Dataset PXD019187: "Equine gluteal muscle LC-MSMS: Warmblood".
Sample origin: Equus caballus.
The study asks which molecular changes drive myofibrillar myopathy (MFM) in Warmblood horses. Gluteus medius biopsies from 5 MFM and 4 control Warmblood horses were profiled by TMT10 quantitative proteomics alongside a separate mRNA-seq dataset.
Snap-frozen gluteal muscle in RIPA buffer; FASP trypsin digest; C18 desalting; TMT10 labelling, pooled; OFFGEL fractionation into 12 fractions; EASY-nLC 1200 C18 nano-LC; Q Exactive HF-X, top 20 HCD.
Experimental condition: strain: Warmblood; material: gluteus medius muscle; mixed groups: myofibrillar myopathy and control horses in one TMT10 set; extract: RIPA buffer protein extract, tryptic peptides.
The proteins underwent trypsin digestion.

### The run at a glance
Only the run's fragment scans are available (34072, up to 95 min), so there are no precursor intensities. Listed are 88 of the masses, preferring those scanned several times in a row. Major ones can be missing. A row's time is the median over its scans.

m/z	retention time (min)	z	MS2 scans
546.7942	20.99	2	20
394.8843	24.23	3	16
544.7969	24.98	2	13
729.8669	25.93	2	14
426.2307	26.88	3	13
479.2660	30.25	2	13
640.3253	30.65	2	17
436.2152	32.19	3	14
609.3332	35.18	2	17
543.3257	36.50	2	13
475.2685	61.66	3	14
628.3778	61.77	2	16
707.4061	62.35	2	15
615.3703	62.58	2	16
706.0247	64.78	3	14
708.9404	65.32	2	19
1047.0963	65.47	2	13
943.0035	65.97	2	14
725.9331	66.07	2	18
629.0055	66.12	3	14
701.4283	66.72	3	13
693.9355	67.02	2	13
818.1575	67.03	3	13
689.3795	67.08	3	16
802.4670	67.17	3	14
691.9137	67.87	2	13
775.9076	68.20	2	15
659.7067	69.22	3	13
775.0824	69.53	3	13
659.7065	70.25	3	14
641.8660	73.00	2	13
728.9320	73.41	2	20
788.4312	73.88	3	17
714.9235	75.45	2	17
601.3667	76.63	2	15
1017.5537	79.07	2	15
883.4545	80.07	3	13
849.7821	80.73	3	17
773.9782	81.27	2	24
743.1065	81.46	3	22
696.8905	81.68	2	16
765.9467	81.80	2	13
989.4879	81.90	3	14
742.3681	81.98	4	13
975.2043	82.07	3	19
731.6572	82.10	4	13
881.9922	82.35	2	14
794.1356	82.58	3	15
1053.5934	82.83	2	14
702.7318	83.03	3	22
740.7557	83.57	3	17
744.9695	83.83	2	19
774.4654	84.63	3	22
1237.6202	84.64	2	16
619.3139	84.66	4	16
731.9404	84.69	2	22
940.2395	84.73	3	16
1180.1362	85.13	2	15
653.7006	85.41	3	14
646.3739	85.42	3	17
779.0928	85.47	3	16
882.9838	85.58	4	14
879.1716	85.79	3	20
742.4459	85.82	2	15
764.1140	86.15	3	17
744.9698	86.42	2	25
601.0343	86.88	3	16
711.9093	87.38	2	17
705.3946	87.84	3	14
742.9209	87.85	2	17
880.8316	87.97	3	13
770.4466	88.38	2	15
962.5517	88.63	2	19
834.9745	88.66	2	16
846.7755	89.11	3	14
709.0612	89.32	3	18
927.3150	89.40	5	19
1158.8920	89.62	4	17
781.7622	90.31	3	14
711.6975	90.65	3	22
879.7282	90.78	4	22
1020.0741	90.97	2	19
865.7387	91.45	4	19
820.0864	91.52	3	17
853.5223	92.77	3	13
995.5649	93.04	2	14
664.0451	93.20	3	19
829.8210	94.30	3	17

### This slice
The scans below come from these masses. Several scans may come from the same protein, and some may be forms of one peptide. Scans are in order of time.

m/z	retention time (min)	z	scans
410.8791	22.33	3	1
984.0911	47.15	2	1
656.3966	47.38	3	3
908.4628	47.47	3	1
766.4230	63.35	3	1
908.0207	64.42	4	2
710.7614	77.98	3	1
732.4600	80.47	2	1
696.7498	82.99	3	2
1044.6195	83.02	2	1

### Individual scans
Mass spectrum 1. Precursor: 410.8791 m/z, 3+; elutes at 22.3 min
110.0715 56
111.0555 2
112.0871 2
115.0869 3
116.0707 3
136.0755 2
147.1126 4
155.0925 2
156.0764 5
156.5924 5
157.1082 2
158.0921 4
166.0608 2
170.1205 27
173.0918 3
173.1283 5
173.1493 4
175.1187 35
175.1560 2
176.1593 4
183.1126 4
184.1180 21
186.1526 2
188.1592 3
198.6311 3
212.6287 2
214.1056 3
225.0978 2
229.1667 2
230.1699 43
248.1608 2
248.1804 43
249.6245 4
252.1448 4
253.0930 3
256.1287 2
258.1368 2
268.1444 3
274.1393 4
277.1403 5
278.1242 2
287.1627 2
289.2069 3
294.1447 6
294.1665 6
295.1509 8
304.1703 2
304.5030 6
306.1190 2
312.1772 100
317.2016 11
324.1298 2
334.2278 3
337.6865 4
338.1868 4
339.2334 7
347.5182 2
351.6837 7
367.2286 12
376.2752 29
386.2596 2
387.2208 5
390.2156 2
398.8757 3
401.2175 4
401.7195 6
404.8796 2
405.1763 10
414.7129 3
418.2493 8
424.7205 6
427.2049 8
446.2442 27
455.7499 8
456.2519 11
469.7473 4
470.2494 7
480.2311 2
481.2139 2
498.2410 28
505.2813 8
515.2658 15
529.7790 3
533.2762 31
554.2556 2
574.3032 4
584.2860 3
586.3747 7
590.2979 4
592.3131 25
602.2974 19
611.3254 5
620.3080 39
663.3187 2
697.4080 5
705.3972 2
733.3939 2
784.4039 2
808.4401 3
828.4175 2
Matches:
  (+229.16)-SESSIADHR (almost certain)
Fragment assignments:
110.07,H immonium
112.09,R-NH3 immonium
156.59,y2²⁺
157.11,y1-H2O
158.09,y1-NH3
175.12,y1
214.11,y3²⁺
225.10,internal DH-CO
230.17,intact tag
249.62,y4²⁺
253.09,internal DH
289.21,a1
294.17,y2-H2O
295.15,y2-NH3
312.18,y2
317.20,b1
324.13,internal ADH
404.88,precursor-H2O³⁺
418.25,a2
427.20,y3
446.24,b2
480.23,y4-H2O
481.21,y4-NH3
498.24,y4
505.28,a3
515.27,b3-H2O
533.28,b3
592.31,a4
602.30,b4-H2O
611.33,y5
620.31,b4
705.40,a5
733.39,b5

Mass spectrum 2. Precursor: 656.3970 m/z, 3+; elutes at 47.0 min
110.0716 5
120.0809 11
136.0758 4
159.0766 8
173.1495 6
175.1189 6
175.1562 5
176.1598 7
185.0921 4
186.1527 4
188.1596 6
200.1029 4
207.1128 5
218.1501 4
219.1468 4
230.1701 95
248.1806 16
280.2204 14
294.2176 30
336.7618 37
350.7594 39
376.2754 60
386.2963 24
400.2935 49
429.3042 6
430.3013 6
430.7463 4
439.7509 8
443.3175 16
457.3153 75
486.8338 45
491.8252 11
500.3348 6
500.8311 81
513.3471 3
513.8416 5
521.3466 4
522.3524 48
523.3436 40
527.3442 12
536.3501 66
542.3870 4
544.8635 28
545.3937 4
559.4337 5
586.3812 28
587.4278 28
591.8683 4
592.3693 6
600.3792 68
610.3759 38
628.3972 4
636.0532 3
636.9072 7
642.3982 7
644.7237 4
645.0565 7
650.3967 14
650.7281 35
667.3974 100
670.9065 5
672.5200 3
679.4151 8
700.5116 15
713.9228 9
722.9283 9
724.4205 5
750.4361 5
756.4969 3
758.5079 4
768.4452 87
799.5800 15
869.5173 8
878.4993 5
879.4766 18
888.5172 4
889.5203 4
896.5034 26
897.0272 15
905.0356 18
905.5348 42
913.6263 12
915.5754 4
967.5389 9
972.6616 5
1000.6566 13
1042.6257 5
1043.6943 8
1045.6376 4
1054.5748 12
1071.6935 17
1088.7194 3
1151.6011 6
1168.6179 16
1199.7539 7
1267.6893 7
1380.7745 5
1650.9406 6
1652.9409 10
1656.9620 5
Matches:
  (+229.16)-K(+229.16)IVNSAQTGSFK(+229.16) (almost certain)
Fragment assignments:
120.08,F immonium
159.08,internal SA
200.10,internal AQ
230.17,intact tag
294.22,b1²⁺
350.76,b2²⁺
376.28,y1
400.29,b3²⁺
439.75,y6-H2O²⁺
457.32,b4²⁺
491.83,b5-H2O²⁺
500.83,b5²⁺
523.34,y2
527.34,b6-H2O²⁺
536.35,b6²⁺
559.43,a1
587.43,b1
591.87,b7-NH3²⁺
592.37,y3-H2O
600.38,b7²⁺
610.38,y3
650.40,precursor-H2O³⁺
650.73,precursor-NH3³⁺
667.40,y4
670.91,b9-NH3²⁺
672.52,a2
679.42,b9²⁺
700.51,b2
713.92,b10-H2O²⁺
722.93,b10²⁺
750.44,y5-H2O
768.45,y5
799.58,b3
878.50,y6-H2O
879.48,y6-NH3
896.50,y6
913.63,b4
967.54,y7
972.66,a5
1000.66,b5
1043.69,a6
1054.57,y8
1071.69,b6
1168.62,y9
1199.75,b7
1267.69,y10
1380.77,y11

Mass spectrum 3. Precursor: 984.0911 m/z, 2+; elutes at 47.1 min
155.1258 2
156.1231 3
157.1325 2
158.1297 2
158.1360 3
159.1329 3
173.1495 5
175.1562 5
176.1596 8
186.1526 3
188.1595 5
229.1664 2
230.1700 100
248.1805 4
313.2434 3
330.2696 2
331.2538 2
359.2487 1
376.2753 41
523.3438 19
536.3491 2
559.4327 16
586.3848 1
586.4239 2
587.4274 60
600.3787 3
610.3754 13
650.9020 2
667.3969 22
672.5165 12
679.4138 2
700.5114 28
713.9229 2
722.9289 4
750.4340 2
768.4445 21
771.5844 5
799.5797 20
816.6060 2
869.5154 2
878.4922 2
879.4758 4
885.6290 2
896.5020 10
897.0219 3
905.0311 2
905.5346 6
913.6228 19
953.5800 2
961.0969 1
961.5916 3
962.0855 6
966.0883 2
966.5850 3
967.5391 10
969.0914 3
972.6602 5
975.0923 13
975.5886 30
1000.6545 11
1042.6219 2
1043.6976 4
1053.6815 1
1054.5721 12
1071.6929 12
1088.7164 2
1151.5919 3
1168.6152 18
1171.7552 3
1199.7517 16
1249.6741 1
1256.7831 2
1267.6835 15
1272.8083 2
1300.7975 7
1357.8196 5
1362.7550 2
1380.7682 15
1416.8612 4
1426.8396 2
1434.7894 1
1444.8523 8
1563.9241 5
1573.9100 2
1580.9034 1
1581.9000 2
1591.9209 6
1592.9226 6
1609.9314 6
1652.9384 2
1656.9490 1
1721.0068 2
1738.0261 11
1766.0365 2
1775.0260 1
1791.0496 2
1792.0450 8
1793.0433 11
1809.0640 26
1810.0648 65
Same neutral mass as scan 2, at another charge and at about the same time. The peaks in common include scan 2's y4, y5, y6, y7, y8, y9, y10 and y11.
Matches:
  (+229.16)-K(+229.16)IVNSAQTGSFK(+229.16) (almost certain)
Fragment assignments:
230.17,intact tag
359.25,y1-NH3
376.28,y1
523.34,y2
536.35,b6²⁺
559.43,a1
587.43,b1
600.38,b7²⁺
610.38,y3
650.90,b8²⁺
667.40,y4
672.52,a2
679.41,b9²⁺
700.51,b2
713.92,b10-H2O²⁺
722.93,b10²⁺
750.43,y5-H2O
768.44,y5
771.58,a3
799.58,b3
878.49,y6-H2O
879.48,y6-NH3
885.63,a4
896.50,y6
913.62,b4
967.54,y7
972.66,a5
975.09,precursor-H2O²⁺
975.59,precursor-NH3²⁺
1000.65,b5
1043.70,a6
1053.68,b6-H2O
1054.57,y8
1071.69,b6
1151.59,y9-NH3
1168.62,y9
1171.76,a7
1199.75,b7
1249.67,y10-H2O
1267.68,y10
1272.81,a8
1300.80,b8
1357.82,b9
1362.76,y11-H2O
1380.77,y11
1416.86,a10
1426.84,b10-H2O
1444.85,b10
1563.92,a11
1573.91,b11-H2O
1591.92,b11
1592.92,b11 isotope

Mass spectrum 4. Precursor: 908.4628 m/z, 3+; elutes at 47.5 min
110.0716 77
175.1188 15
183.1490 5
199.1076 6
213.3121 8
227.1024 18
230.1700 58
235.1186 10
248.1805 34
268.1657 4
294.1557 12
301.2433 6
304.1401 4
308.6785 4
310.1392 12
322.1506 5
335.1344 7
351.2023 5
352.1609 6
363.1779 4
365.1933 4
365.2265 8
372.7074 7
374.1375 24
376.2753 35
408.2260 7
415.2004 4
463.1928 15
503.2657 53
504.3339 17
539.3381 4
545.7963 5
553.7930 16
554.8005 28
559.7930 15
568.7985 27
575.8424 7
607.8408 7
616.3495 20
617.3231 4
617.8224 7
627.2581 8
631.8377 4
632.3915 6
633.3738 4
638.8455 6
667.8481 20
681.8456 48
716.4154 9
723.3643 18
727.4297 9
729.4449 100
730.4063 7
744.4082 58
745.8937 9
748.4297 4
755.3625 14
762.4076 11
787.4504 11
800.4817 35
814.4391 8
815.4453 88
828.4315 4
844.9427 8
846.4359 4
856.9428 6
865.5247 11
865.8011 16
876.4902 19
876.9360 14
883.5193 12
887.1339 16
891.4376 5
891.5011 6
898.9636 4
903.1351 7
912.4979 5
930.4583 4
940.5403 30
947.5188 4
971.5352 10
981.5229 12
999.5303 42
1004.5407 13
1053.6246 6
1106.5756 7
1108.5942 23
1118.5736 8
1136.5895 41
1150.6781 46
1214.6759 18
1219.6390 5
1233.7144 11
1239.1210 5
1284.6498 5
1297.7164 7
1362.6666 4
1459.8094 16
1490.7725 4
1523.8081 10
Matches:
  (+229.16)-GTDLQAPSHPEM(+15.99)PLGM(+15.99)APQQK(+229.16) (almost certain)
Fragment assignments:
110.07,H immonium
199.11,internal PE-CO
227.10,internal PE
230.17,intact tag
235.12,internal HP
268.17,internal PLG
304.14,internal PSH-H2O
322.15,internal PSH
365.23,y4²⁺
374.14,internal PEM(+15.99)
376.28,y1
415.20,internal M(+15.99)PLG
503.27,b3
504.33,y2
559.79,b9-H2O²⁺
568.80,b9²⁺
575.84,y9-CH4SO²⁺
607.84,y9²⁺
616.35,b4
617.32,b10²⁺
632.39,y3
681.85,b11²⁺
716.42,a5
729.44,y4
744.41,b5
755.36,b12²⁺
787.45,a6
800.48,y5
815.45,b6
883.52,y6-CH4SO
887.13,precursor-CH4SO³⁺
912.50,b7
940.54,y7-CH4SO
947.52,y6
971.54,a8
981.52,b8-H2O
999.53,b8
1004.54,y7
1053.62,y8-CH4SO
1108.59,a9
1118.57,b9-H2O
1136.59,b9
1150.68,y9-CH4SO
1214.68,y9
1297.72,y10-CH4SO
1523.81,y12-CH4SO

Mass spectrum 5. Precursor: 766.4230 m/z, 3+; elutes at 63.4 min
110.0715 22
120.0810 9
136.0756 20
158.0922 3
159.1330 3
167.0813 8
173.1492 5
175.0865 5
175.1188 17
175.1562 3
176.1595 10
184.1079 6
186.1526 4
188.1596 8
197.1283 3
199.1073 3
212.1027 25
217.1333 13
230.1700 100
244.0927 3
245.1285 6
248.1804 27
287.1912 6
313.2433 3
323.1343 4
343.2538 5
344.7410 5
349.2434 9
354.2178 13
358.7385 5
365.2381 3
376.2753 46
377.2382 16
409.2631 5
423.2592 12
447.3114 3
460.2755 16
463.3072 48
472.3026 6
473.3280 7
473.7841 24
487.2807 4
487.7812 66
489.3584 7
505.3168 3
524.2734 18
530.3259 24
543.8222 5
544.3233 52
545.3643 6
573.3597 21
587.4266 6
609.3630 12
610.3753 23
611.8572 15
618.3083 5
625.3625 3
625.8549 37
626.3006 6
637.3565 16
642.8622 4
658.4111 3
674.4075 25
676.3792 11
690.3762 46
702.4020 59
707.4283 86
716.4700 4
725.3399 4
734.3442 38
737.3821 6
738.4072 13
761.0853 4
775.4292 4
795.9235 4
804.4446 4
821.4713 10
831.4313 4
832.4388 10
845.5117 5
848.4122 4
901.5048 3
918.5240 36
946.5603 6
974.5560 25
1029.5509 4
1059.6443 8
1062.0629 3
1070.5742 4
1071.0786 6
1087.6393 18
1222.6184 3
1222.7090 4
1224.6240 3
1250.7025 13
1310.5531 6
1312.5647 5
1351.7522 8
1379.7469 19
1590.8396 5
Matches:
  (+229.16)-K(+229.16)EEEIYEPNPFSK(+229.16) (almost certain)
Fragment assignments:
120.08,F immonium
136.08,Y immonium
184.11,internal PN-CO
212.10,internal PN
217.13,internal PF-CO
230.17,intact tag
245.13,internal PF
354.22,y4²⁺
358.74,b2²⁺
376.28,y1
423.26,b3²⁺
463.31,y2
487.78,b4²⁺
544.32,b5²⁺
587.43,b1
610.38,y3
625.85,b6²⁺
690.38,b7²⁺
707.43,y4
716.47,b2
795.92,b9²⁺
804.44,y5-NH3
821.47,y5
845.51,b3
901.50,y6-NH3
918.52,y6
946.56,a4
974.56,b4
1029.55,y7-H2O
1059.64,a5
1087.64,b5
1222.71,a6
1250.70,b6
1351.75,a7
1379.75,b7
1590.84,b9

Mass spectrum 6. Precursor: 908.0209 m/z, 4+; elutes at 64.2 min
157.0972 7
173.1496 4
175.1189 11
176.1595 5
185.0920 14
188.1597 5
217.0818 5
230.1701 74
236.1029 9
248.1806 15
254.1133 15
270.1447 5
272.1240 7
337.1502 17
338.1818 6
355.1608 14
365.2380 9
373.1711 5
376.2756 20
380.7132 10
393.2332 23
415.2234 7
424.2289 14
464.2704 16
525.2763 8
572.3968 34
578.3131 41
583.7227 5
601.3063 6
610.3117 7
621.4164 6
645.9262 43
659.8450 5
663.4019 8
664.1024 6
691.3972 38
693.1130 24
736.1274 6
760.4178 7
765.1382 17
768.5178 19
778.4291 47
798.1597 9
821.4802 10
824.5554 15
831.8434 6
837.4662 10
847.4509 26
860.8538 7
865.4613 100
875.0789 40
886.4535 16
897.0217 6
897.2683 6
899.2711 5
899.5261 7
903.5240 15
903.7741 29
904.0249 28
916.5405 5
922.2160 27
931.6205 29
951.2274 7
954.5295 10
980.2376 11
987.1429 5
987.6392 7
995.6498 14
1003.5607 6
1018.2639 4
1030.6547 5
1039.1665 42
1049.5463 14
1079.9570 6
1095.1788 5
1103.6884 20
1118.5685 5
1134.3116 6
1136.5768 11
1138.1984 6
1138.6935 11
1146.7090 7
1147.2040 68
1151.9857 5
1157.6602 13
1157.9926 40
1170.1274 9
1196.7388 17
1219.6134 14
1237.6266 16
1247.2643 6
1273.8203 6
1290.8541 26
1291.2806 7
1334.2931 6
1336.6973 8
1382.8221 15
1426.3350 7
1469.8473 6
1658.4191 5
Matches:
  (+229.16)-YANLSSPSSTVSESQLTK(+229.16)PGVIRPVPVK(+229.16) (almost certain)
Fragment assignments:
157.10,internal GV
185.09,internal SP
217.08,internal SE
230.17,intact tag
254.11,internal SSP-H2O
272.12,internal SSP
365.24,a1
373.17,internal PSST
376.28,y1
393.23,b1
464.27,b2
572.40,y3
578.31,b3
583.72,y12³⁺
621.42,y13³⁺
645.93,y10²⁺
663.40,a4
664.10,y14³⁺
691.40,b4
693.11,y15³⁺
736.13,y16³⁺
760.42,b5-H2O
765.14,y17³⁺
768.52,y5
778.43,b5
798.16,y18³⁺
824.56,y11²⁺
831.84,y19³⁺
837.47,a6
847.45,b6-H2O
860.85,y20³⁺
865.46,b6
875.08,y12²⁺
903.52,precursor-H2O⁴⁺
903.77,precursor-NH3⁴⁺
904.02,precursor-NH3⁴⁺ isotope
922.22,y22³⁺
931.62,y13²⁺
951.23,y23³⁺
954.53,b23³⁺
980.24,y24³⁺
987.14,y14-NH3²⁺
987.64,y14-NH3²⁺ isotope
995.65,y14²⁺
1030.65,y15-NH3²⁺
1039.17,y15²⁺
1049.55,b8
1095.18,y16-NH3²⁺
1103.69,y16²⁺
1118.57,b9-H2O
1136.58,b9
1138.20,y17-H2O²⁺
1138.69,y17-NH3²⁺
1147.20,y17²⁺
1170.13,b18²⁺
1196.74,y18²⁺
1219.61,b10-H2O
1237.63,b10
1247.26,y19²⁺
1273.82,y10-NH3
1290.85,y10
1334.29,y21²⁺
1336.70,b11
1382.82,y22²⁺
1426.34,y23²⁺
1469.85,y24²⁺

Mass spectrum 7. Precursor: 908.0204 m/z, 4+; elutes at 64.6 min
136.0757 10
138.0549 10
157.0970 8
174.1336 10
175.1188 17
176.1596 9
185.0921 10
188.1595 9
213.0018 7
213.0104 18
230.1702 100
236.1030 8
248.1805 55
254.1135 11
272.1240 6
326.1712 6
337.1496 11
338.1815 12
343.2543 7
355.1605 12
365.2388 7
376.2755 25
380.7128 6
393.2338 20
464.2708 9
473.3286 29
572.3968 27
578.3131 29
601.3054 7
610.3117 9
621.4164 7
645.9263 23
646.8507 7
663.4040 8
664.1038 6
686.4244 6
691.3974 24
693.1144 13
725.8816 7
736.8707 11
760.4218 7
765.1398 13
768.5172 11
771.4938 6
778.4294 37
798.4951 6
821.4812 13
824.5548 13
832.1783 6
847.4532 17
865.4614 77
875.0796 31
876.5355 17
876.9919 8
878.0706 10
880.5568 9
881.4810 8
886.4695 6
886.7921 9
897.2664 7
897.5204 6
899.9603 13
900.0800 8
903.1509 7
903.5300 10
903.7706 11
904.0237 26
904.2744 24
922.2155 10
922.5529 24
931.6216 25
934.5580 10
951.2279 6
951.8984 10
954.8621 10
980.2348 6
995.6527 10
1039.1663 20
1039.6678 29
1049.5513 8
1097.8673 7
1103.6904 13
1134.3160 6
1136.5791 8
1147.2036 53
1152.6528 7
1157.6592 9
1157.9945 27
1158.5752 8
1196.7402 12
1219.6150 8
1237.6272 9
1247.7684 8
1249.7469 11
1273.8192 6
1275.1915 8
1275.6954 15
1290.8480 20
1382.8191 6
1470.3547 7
Same precursor as scan 6 and at about the same time. Recurring here: scan 6's y16²⁺, y17²⁺, y17³⁺, y18²⁺, y22²⁺, y22³⁺, y23³⁺ and y24³⁺.
Matches:
  (+229.16)-YANLSSPSSTVSESQLTK(+229.16)PGVIRPVPVK(+229.16) (almost certain)
Fragment assignments:
136.08,Y immonium
157.10,internal GV
185.09,internal SP
230.17,intact tag
254.11,internal SSP-H2O
272.12,internal SSP
365.24,a1
376.28,y1
393.23,b1
464.27,b2
572.40,y3
578.31,b3
621.42,y13³⁺
645.93,y10²⁺
663.40,a4
664.10,y14³⁺
691.40,b4
693.11,y15³⁺
760.42,b5-H2O
765.14,y17³⁺
768.52,y5
778.43,b5
824.55,y11²⁺
847.45,b6-H2O
865.46,b6
875.08,y12²⁺
903.53,precursor-H2O⁴⁺
903.77,precursor-NH3⁴⁺
904.02,precursor-NH3⁴⁺ isotope
904.27,precursor-NH3⁴⁺ 2nd isotope
922.22,y22³⁺
922.55,y22³⁺ isotope
931.62,y13²⁺
951.23,y23³⁺
980.23,y24³⁺
995.65,y14²⁺
1039.17,y15²⁺
1039.67,y15²⁺ isotope
1049.55,b8
1103.69,y16²⁺
1136.58,b9
1147.20,y17²⁺
1196.74,y18²⁺
1219.62,b10-H2O
1237.63,b10
1273.82,y10-NH3
1290.85,y10
1382.82,y22²⁺

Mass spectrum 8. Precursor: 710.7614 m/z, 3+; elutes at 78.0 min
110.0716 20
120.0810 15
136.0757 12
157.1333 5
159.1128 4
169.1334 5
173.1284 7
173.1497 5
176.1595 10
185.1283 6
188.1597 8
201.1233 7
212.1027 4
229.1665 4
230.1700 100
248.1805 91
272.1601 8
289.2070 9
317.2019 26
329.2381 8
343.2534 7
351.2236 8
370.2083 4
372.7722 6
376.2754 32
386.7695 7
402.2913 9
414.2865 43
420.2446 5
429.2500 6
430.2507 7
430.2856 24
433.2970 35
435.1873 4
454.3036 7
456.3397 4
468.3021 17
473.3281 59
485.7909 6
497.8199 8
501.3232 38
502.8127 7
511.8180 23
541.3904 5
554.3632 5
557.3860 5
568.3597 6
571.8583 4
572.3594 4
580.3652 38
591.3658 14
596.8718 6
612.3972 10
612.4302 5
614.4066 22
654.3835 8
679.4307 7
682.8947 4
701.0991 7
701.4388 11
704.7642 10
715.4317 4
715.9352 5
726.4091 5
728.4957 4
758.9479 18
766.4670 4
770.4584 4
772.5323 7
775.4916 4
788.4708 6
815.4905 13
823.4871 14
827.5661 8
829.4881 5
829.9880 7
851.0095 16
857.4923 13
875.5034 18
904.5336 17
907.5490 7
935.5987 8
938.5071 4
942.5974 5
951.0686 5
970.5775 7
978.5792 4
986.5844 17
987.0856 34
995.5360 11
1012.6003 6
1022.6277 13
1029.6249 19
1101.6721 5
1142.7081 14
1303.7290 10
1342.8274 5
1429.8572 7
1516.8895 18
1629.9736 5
Matches:
  (+229.16)-SLAISSSLLSDVVRPK(+229.16) (almost certain)
Fragment assignments:
157.13,internal LA-CO
173.13,internal IS-CO
185.13,internal LA
201.12,internal IS
230.17,intact tag
272.16,internal AIS
289.21,a1
317.20,b1
376.28,y1
402.29,a2
414.29,y5²⁺
430.29,b2
473.33,y2
501.32,b3
571.86,y8²⁺
572.36,y8²⁺ isotope
612.40,y3-NH3
614.41,b4
701.44,b5
704.76,precursor-H2O³⁺
715.43,y11²⁺
715.94,y11²⁺ isotope
728.50,y4
758.95,y12²⁺
770.46,b6-H2O
788.47,b6
815.49,y13²⁺
827.57,y5
829.49,b14²⁺
829.99,b14²⁺ isotope
851.01,y14²⁺
857.49,b7-H2O
875.50,b7
907.55,y15²⁺
942.60,y6
970.58,b8-H2O
1012.60,y7-NH3
1029.62,y7
1101.67,b9
1142.71,y8
1303.73,b11
1342.83,y10
1429.86,y11
1516.89,y12
1629.97,y13

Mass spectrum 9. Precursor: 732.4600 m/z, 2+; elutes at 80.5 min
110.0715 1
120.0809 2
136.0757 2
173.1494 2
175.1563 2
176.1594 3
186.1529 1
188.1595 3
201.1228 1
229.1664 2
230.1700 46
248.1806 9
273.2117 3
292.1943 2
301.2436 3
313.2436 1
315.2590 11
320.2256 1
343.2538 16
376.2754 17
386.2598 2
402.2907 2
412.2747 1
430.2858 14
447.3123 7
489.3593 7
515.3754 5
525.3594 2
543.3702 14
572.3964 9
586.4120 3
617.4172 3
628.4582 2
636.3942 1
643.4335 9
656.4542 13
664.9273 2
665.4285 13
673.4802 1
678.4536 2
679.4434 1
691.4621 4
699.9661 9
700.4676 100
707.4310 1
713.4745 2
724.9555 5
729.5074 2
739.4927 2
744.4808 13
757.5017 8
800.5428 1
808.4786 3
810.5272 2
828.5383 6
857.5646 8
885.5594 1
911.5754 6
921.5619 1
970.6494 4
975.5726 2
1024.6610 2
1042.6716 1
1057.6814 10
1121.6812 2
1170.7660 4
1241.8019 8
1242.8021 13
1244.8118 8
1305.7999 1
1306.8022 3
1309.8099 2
Matches:
  (+229.16)-LSLLTAM(+15.99)LK(+229.16) (almost certain)
Fragment assignments:
230.17,intact tag
315.26,a1
343.25,b1
376.28,y1
402.29,a2
412.27,b2-H2O
430.29,b2
489.36,y2
515.38,a3
525.36,b3-H2O
543.37,b3
572.40,y3-CH4SO
628.46,a4
636.39,y3
643.43,y4-CH4SO
656.45,b4
700.47,precursor-CH4SO²⁺
707.43,y4
729.51,a5
739.49,b5-H2O
744.48,y5-CH4SO
757.50,b5
800.54,a6
808.48,y5
810.53,b6-H2O
828.54,b6
857.56,y6-CH4SO
911.58,b7-CH4SO
921.56,y6
970.65,y7-CH4SO
975.57,b7
1024.66,b8-CH4SO
1057.68,y8-CH4SO
1121.68,y8

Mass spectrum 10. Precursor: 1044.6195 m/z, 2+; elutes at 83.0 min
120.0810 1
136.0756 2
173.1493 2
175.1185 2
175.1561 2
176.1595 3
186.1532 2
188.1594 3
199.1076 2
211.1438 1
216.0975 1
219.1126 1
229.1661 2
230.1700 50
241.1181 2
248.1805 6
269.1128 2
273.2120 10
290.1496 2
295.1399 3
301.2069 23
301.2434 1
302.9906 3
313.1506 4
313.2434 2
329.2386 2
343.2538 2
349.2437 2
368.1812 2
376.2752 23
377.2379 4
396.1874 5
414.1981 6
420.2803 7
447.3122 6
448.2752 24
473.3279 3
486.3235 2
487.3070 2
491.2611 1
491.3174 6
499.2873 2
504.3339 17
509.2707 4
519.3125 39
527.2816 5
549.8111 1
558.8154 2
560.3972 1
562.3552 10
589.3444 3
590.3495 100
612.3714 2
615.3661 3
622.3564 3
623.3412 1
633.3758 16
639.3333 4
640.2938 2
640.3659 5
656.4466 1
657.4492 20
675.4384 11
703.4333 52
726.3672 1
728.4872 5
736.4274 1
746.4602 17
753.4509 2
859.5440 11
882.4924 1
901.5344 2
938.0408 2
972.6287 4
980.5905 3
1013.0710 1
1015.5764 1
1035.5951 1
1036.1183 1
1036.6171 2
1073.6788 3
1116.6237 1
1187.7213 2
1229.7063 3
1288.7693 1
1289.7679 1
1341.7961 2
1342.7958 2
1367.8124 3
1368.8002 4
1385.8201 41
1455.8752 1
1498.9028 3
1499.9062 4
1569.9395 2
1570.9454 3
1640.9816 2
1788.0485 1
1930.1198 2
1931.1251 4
Matches:
  (+229.16)-AFAAIPTNTLLLEQK(+229.16) (almost certain)
Fragment assignments:
120.08,F immonium
199.11,internal PT
211.14,internal IP
216.10,internal TN
219.11,internal FA
230.17,intact tag
273.21,a1
290.15,internal FAA
295.14,internal PTN-H2O
301.21,b1
313.15,internal PTN
376.28,y1
414.20,internal PTNT
420.28,a2
448.28,b2
486.32,y2-H2O
487.31,y2-NH3
491.32,a3
504.33,y2
519.31,b3
527.28,internal PTNTL
562.36,a4
590.35,b4
615.37,y3-H2O
633.38,y3
640.37,internal PTNTLL
675.44,a5
703.43,b5
746.46,y4
859.54,y5
901.53,b7
972.63,y6
1015.58,b8
1036.12,precursor-NH3²⁺
1036.62,precursor-NH3²⁺ isotope
1073.68,y7
1116.62,b9
1187.72,y8
1229.71,b10
1288.77,y9
1289.77,y9 isotope
1342.80,b11
1367.81,y10-H2O
1368.80,y10-NH3
1385.82,y10
1455.88,b12
1498.90,y11
1499.91,y11 isotope
1569.94,y12
1570.95,y12 isotope
1640.98,y13
1788.05,y14

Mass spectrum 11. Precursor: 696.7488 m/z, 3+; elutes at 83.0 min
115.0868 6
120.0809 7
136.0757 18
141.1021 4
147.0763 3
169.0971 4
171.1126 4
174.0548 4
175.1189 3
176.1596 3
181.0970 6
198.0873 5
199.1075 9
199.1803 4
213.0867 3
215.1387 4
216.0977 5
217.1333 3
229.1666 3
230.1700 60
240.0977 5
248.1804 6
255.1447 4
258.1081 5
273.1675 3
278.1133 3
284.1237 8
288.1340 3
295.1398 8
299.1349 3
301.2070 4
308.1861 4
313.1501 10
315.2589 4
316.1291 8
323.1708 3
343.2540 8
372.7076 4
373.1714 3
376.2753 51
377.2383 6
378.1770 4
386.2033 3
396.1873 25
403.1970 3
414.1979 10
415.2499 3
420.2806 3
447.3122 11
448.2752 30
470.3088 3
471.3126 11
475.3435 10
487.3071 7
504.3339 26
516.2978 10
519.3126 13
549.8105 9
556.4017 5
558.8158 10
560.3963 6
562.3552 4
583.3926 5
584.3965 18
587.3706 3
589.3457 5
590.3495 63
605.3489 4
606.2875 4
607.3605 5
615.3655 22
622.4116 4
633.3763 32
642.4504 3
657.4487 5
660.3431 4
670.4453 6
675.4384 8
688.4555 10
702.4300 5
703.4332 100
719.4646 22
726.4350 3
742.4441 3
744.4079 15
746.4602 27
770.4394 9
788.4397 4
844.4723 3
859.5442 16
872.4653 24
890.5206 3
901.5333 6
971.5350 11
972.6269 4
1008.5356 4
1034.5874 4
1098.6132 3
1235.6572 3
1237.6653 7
Same neutral mass as scan 10, in a different charge state and at about the same time. Shared peaks include scan 10's b5, b7, y1, y2, y3, y4, y5 and y6.
Matches:
  (+229.16)-AFAAIPTNTLLLEQK(+229.16) (almost certain)
Fragment assignments:
120.08,F immonium
171.11,internal PT-CO
181.10,internal PT-H2O
198.09,internal TN-H2O
199.11,internal PT
215.14,internal TL
216.10,internal TN
230.17,intact tag
240.10,internal EQ-H2O
258.11,internal EQ
295.14,internal PTN-H2O
301.21,b1
308.19,y3-H2O²⁺
313.15,internal PTN
376.28,y1
414.20,internal PTNT
420.28,a2
448.28,b2
487.31,y2-NH3
504.33,y2
519.31,b3
562.36,a4
590.35,b4
615.37,y3-H2O
633.38,y3
675.44,a5
703.43,b5
746.46,y4
859.54,y5
901.53,b7
972.63,y6
1098.61,b9-H2O

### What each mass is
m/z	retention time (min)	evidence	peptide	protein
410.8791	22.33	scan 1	(+229.16)-SESSIADHR	MLIP
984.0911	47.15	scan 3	(+229.16)-K(+229.16)IVNSAQTGSFK(+229.16)	ATP synthase subunit (F7BYD1)
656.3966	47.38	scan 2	(+229.16)-K(+229.16)IVNSAQTGSFK(+229.16)	ATP synthase subunit (F7BYD1)
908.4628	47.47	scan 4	(+229.16)-GTDLQAPSHPEM(+15.99)PLGM(+15.99)APQQK(+229.16)	MLIP
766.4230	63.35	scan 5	(+229.16)-K(+229.16)EEEIYEPNPFSK(+229.16)	MLIP
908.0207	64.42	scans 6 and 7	(+229.16)-YANLSSPSSTVSESQLTK(+229.16)PGVIRPVPVK(+229.16)	MLIP
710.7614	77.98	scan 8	(+229.16)-SLAISSSLLSDVVRPK(+229.16)	MLIP
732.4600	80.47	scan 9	(+229.16)-LSLLTAM(+15.99)LK(+229.16)	MLIP
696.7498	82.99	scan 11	(+229.16)-AFAAIPTNTLLLEQK(+229.16)	MLIP
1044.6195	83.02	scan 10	(+229.16)-AFAAIPTNTLLLEQK(+229.16)	MLIP

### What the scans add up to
- Scans 1, 4, 5, 6, 7, 8, 9, 10 and 11: 7 peptides of Muscular LMNA interacting protein (MLIP, F7DV91). These scans cover residues 163-178, 181-201, 403-411, 685-693, 739-753, 838-865 and 872-884 of its 1030 residues.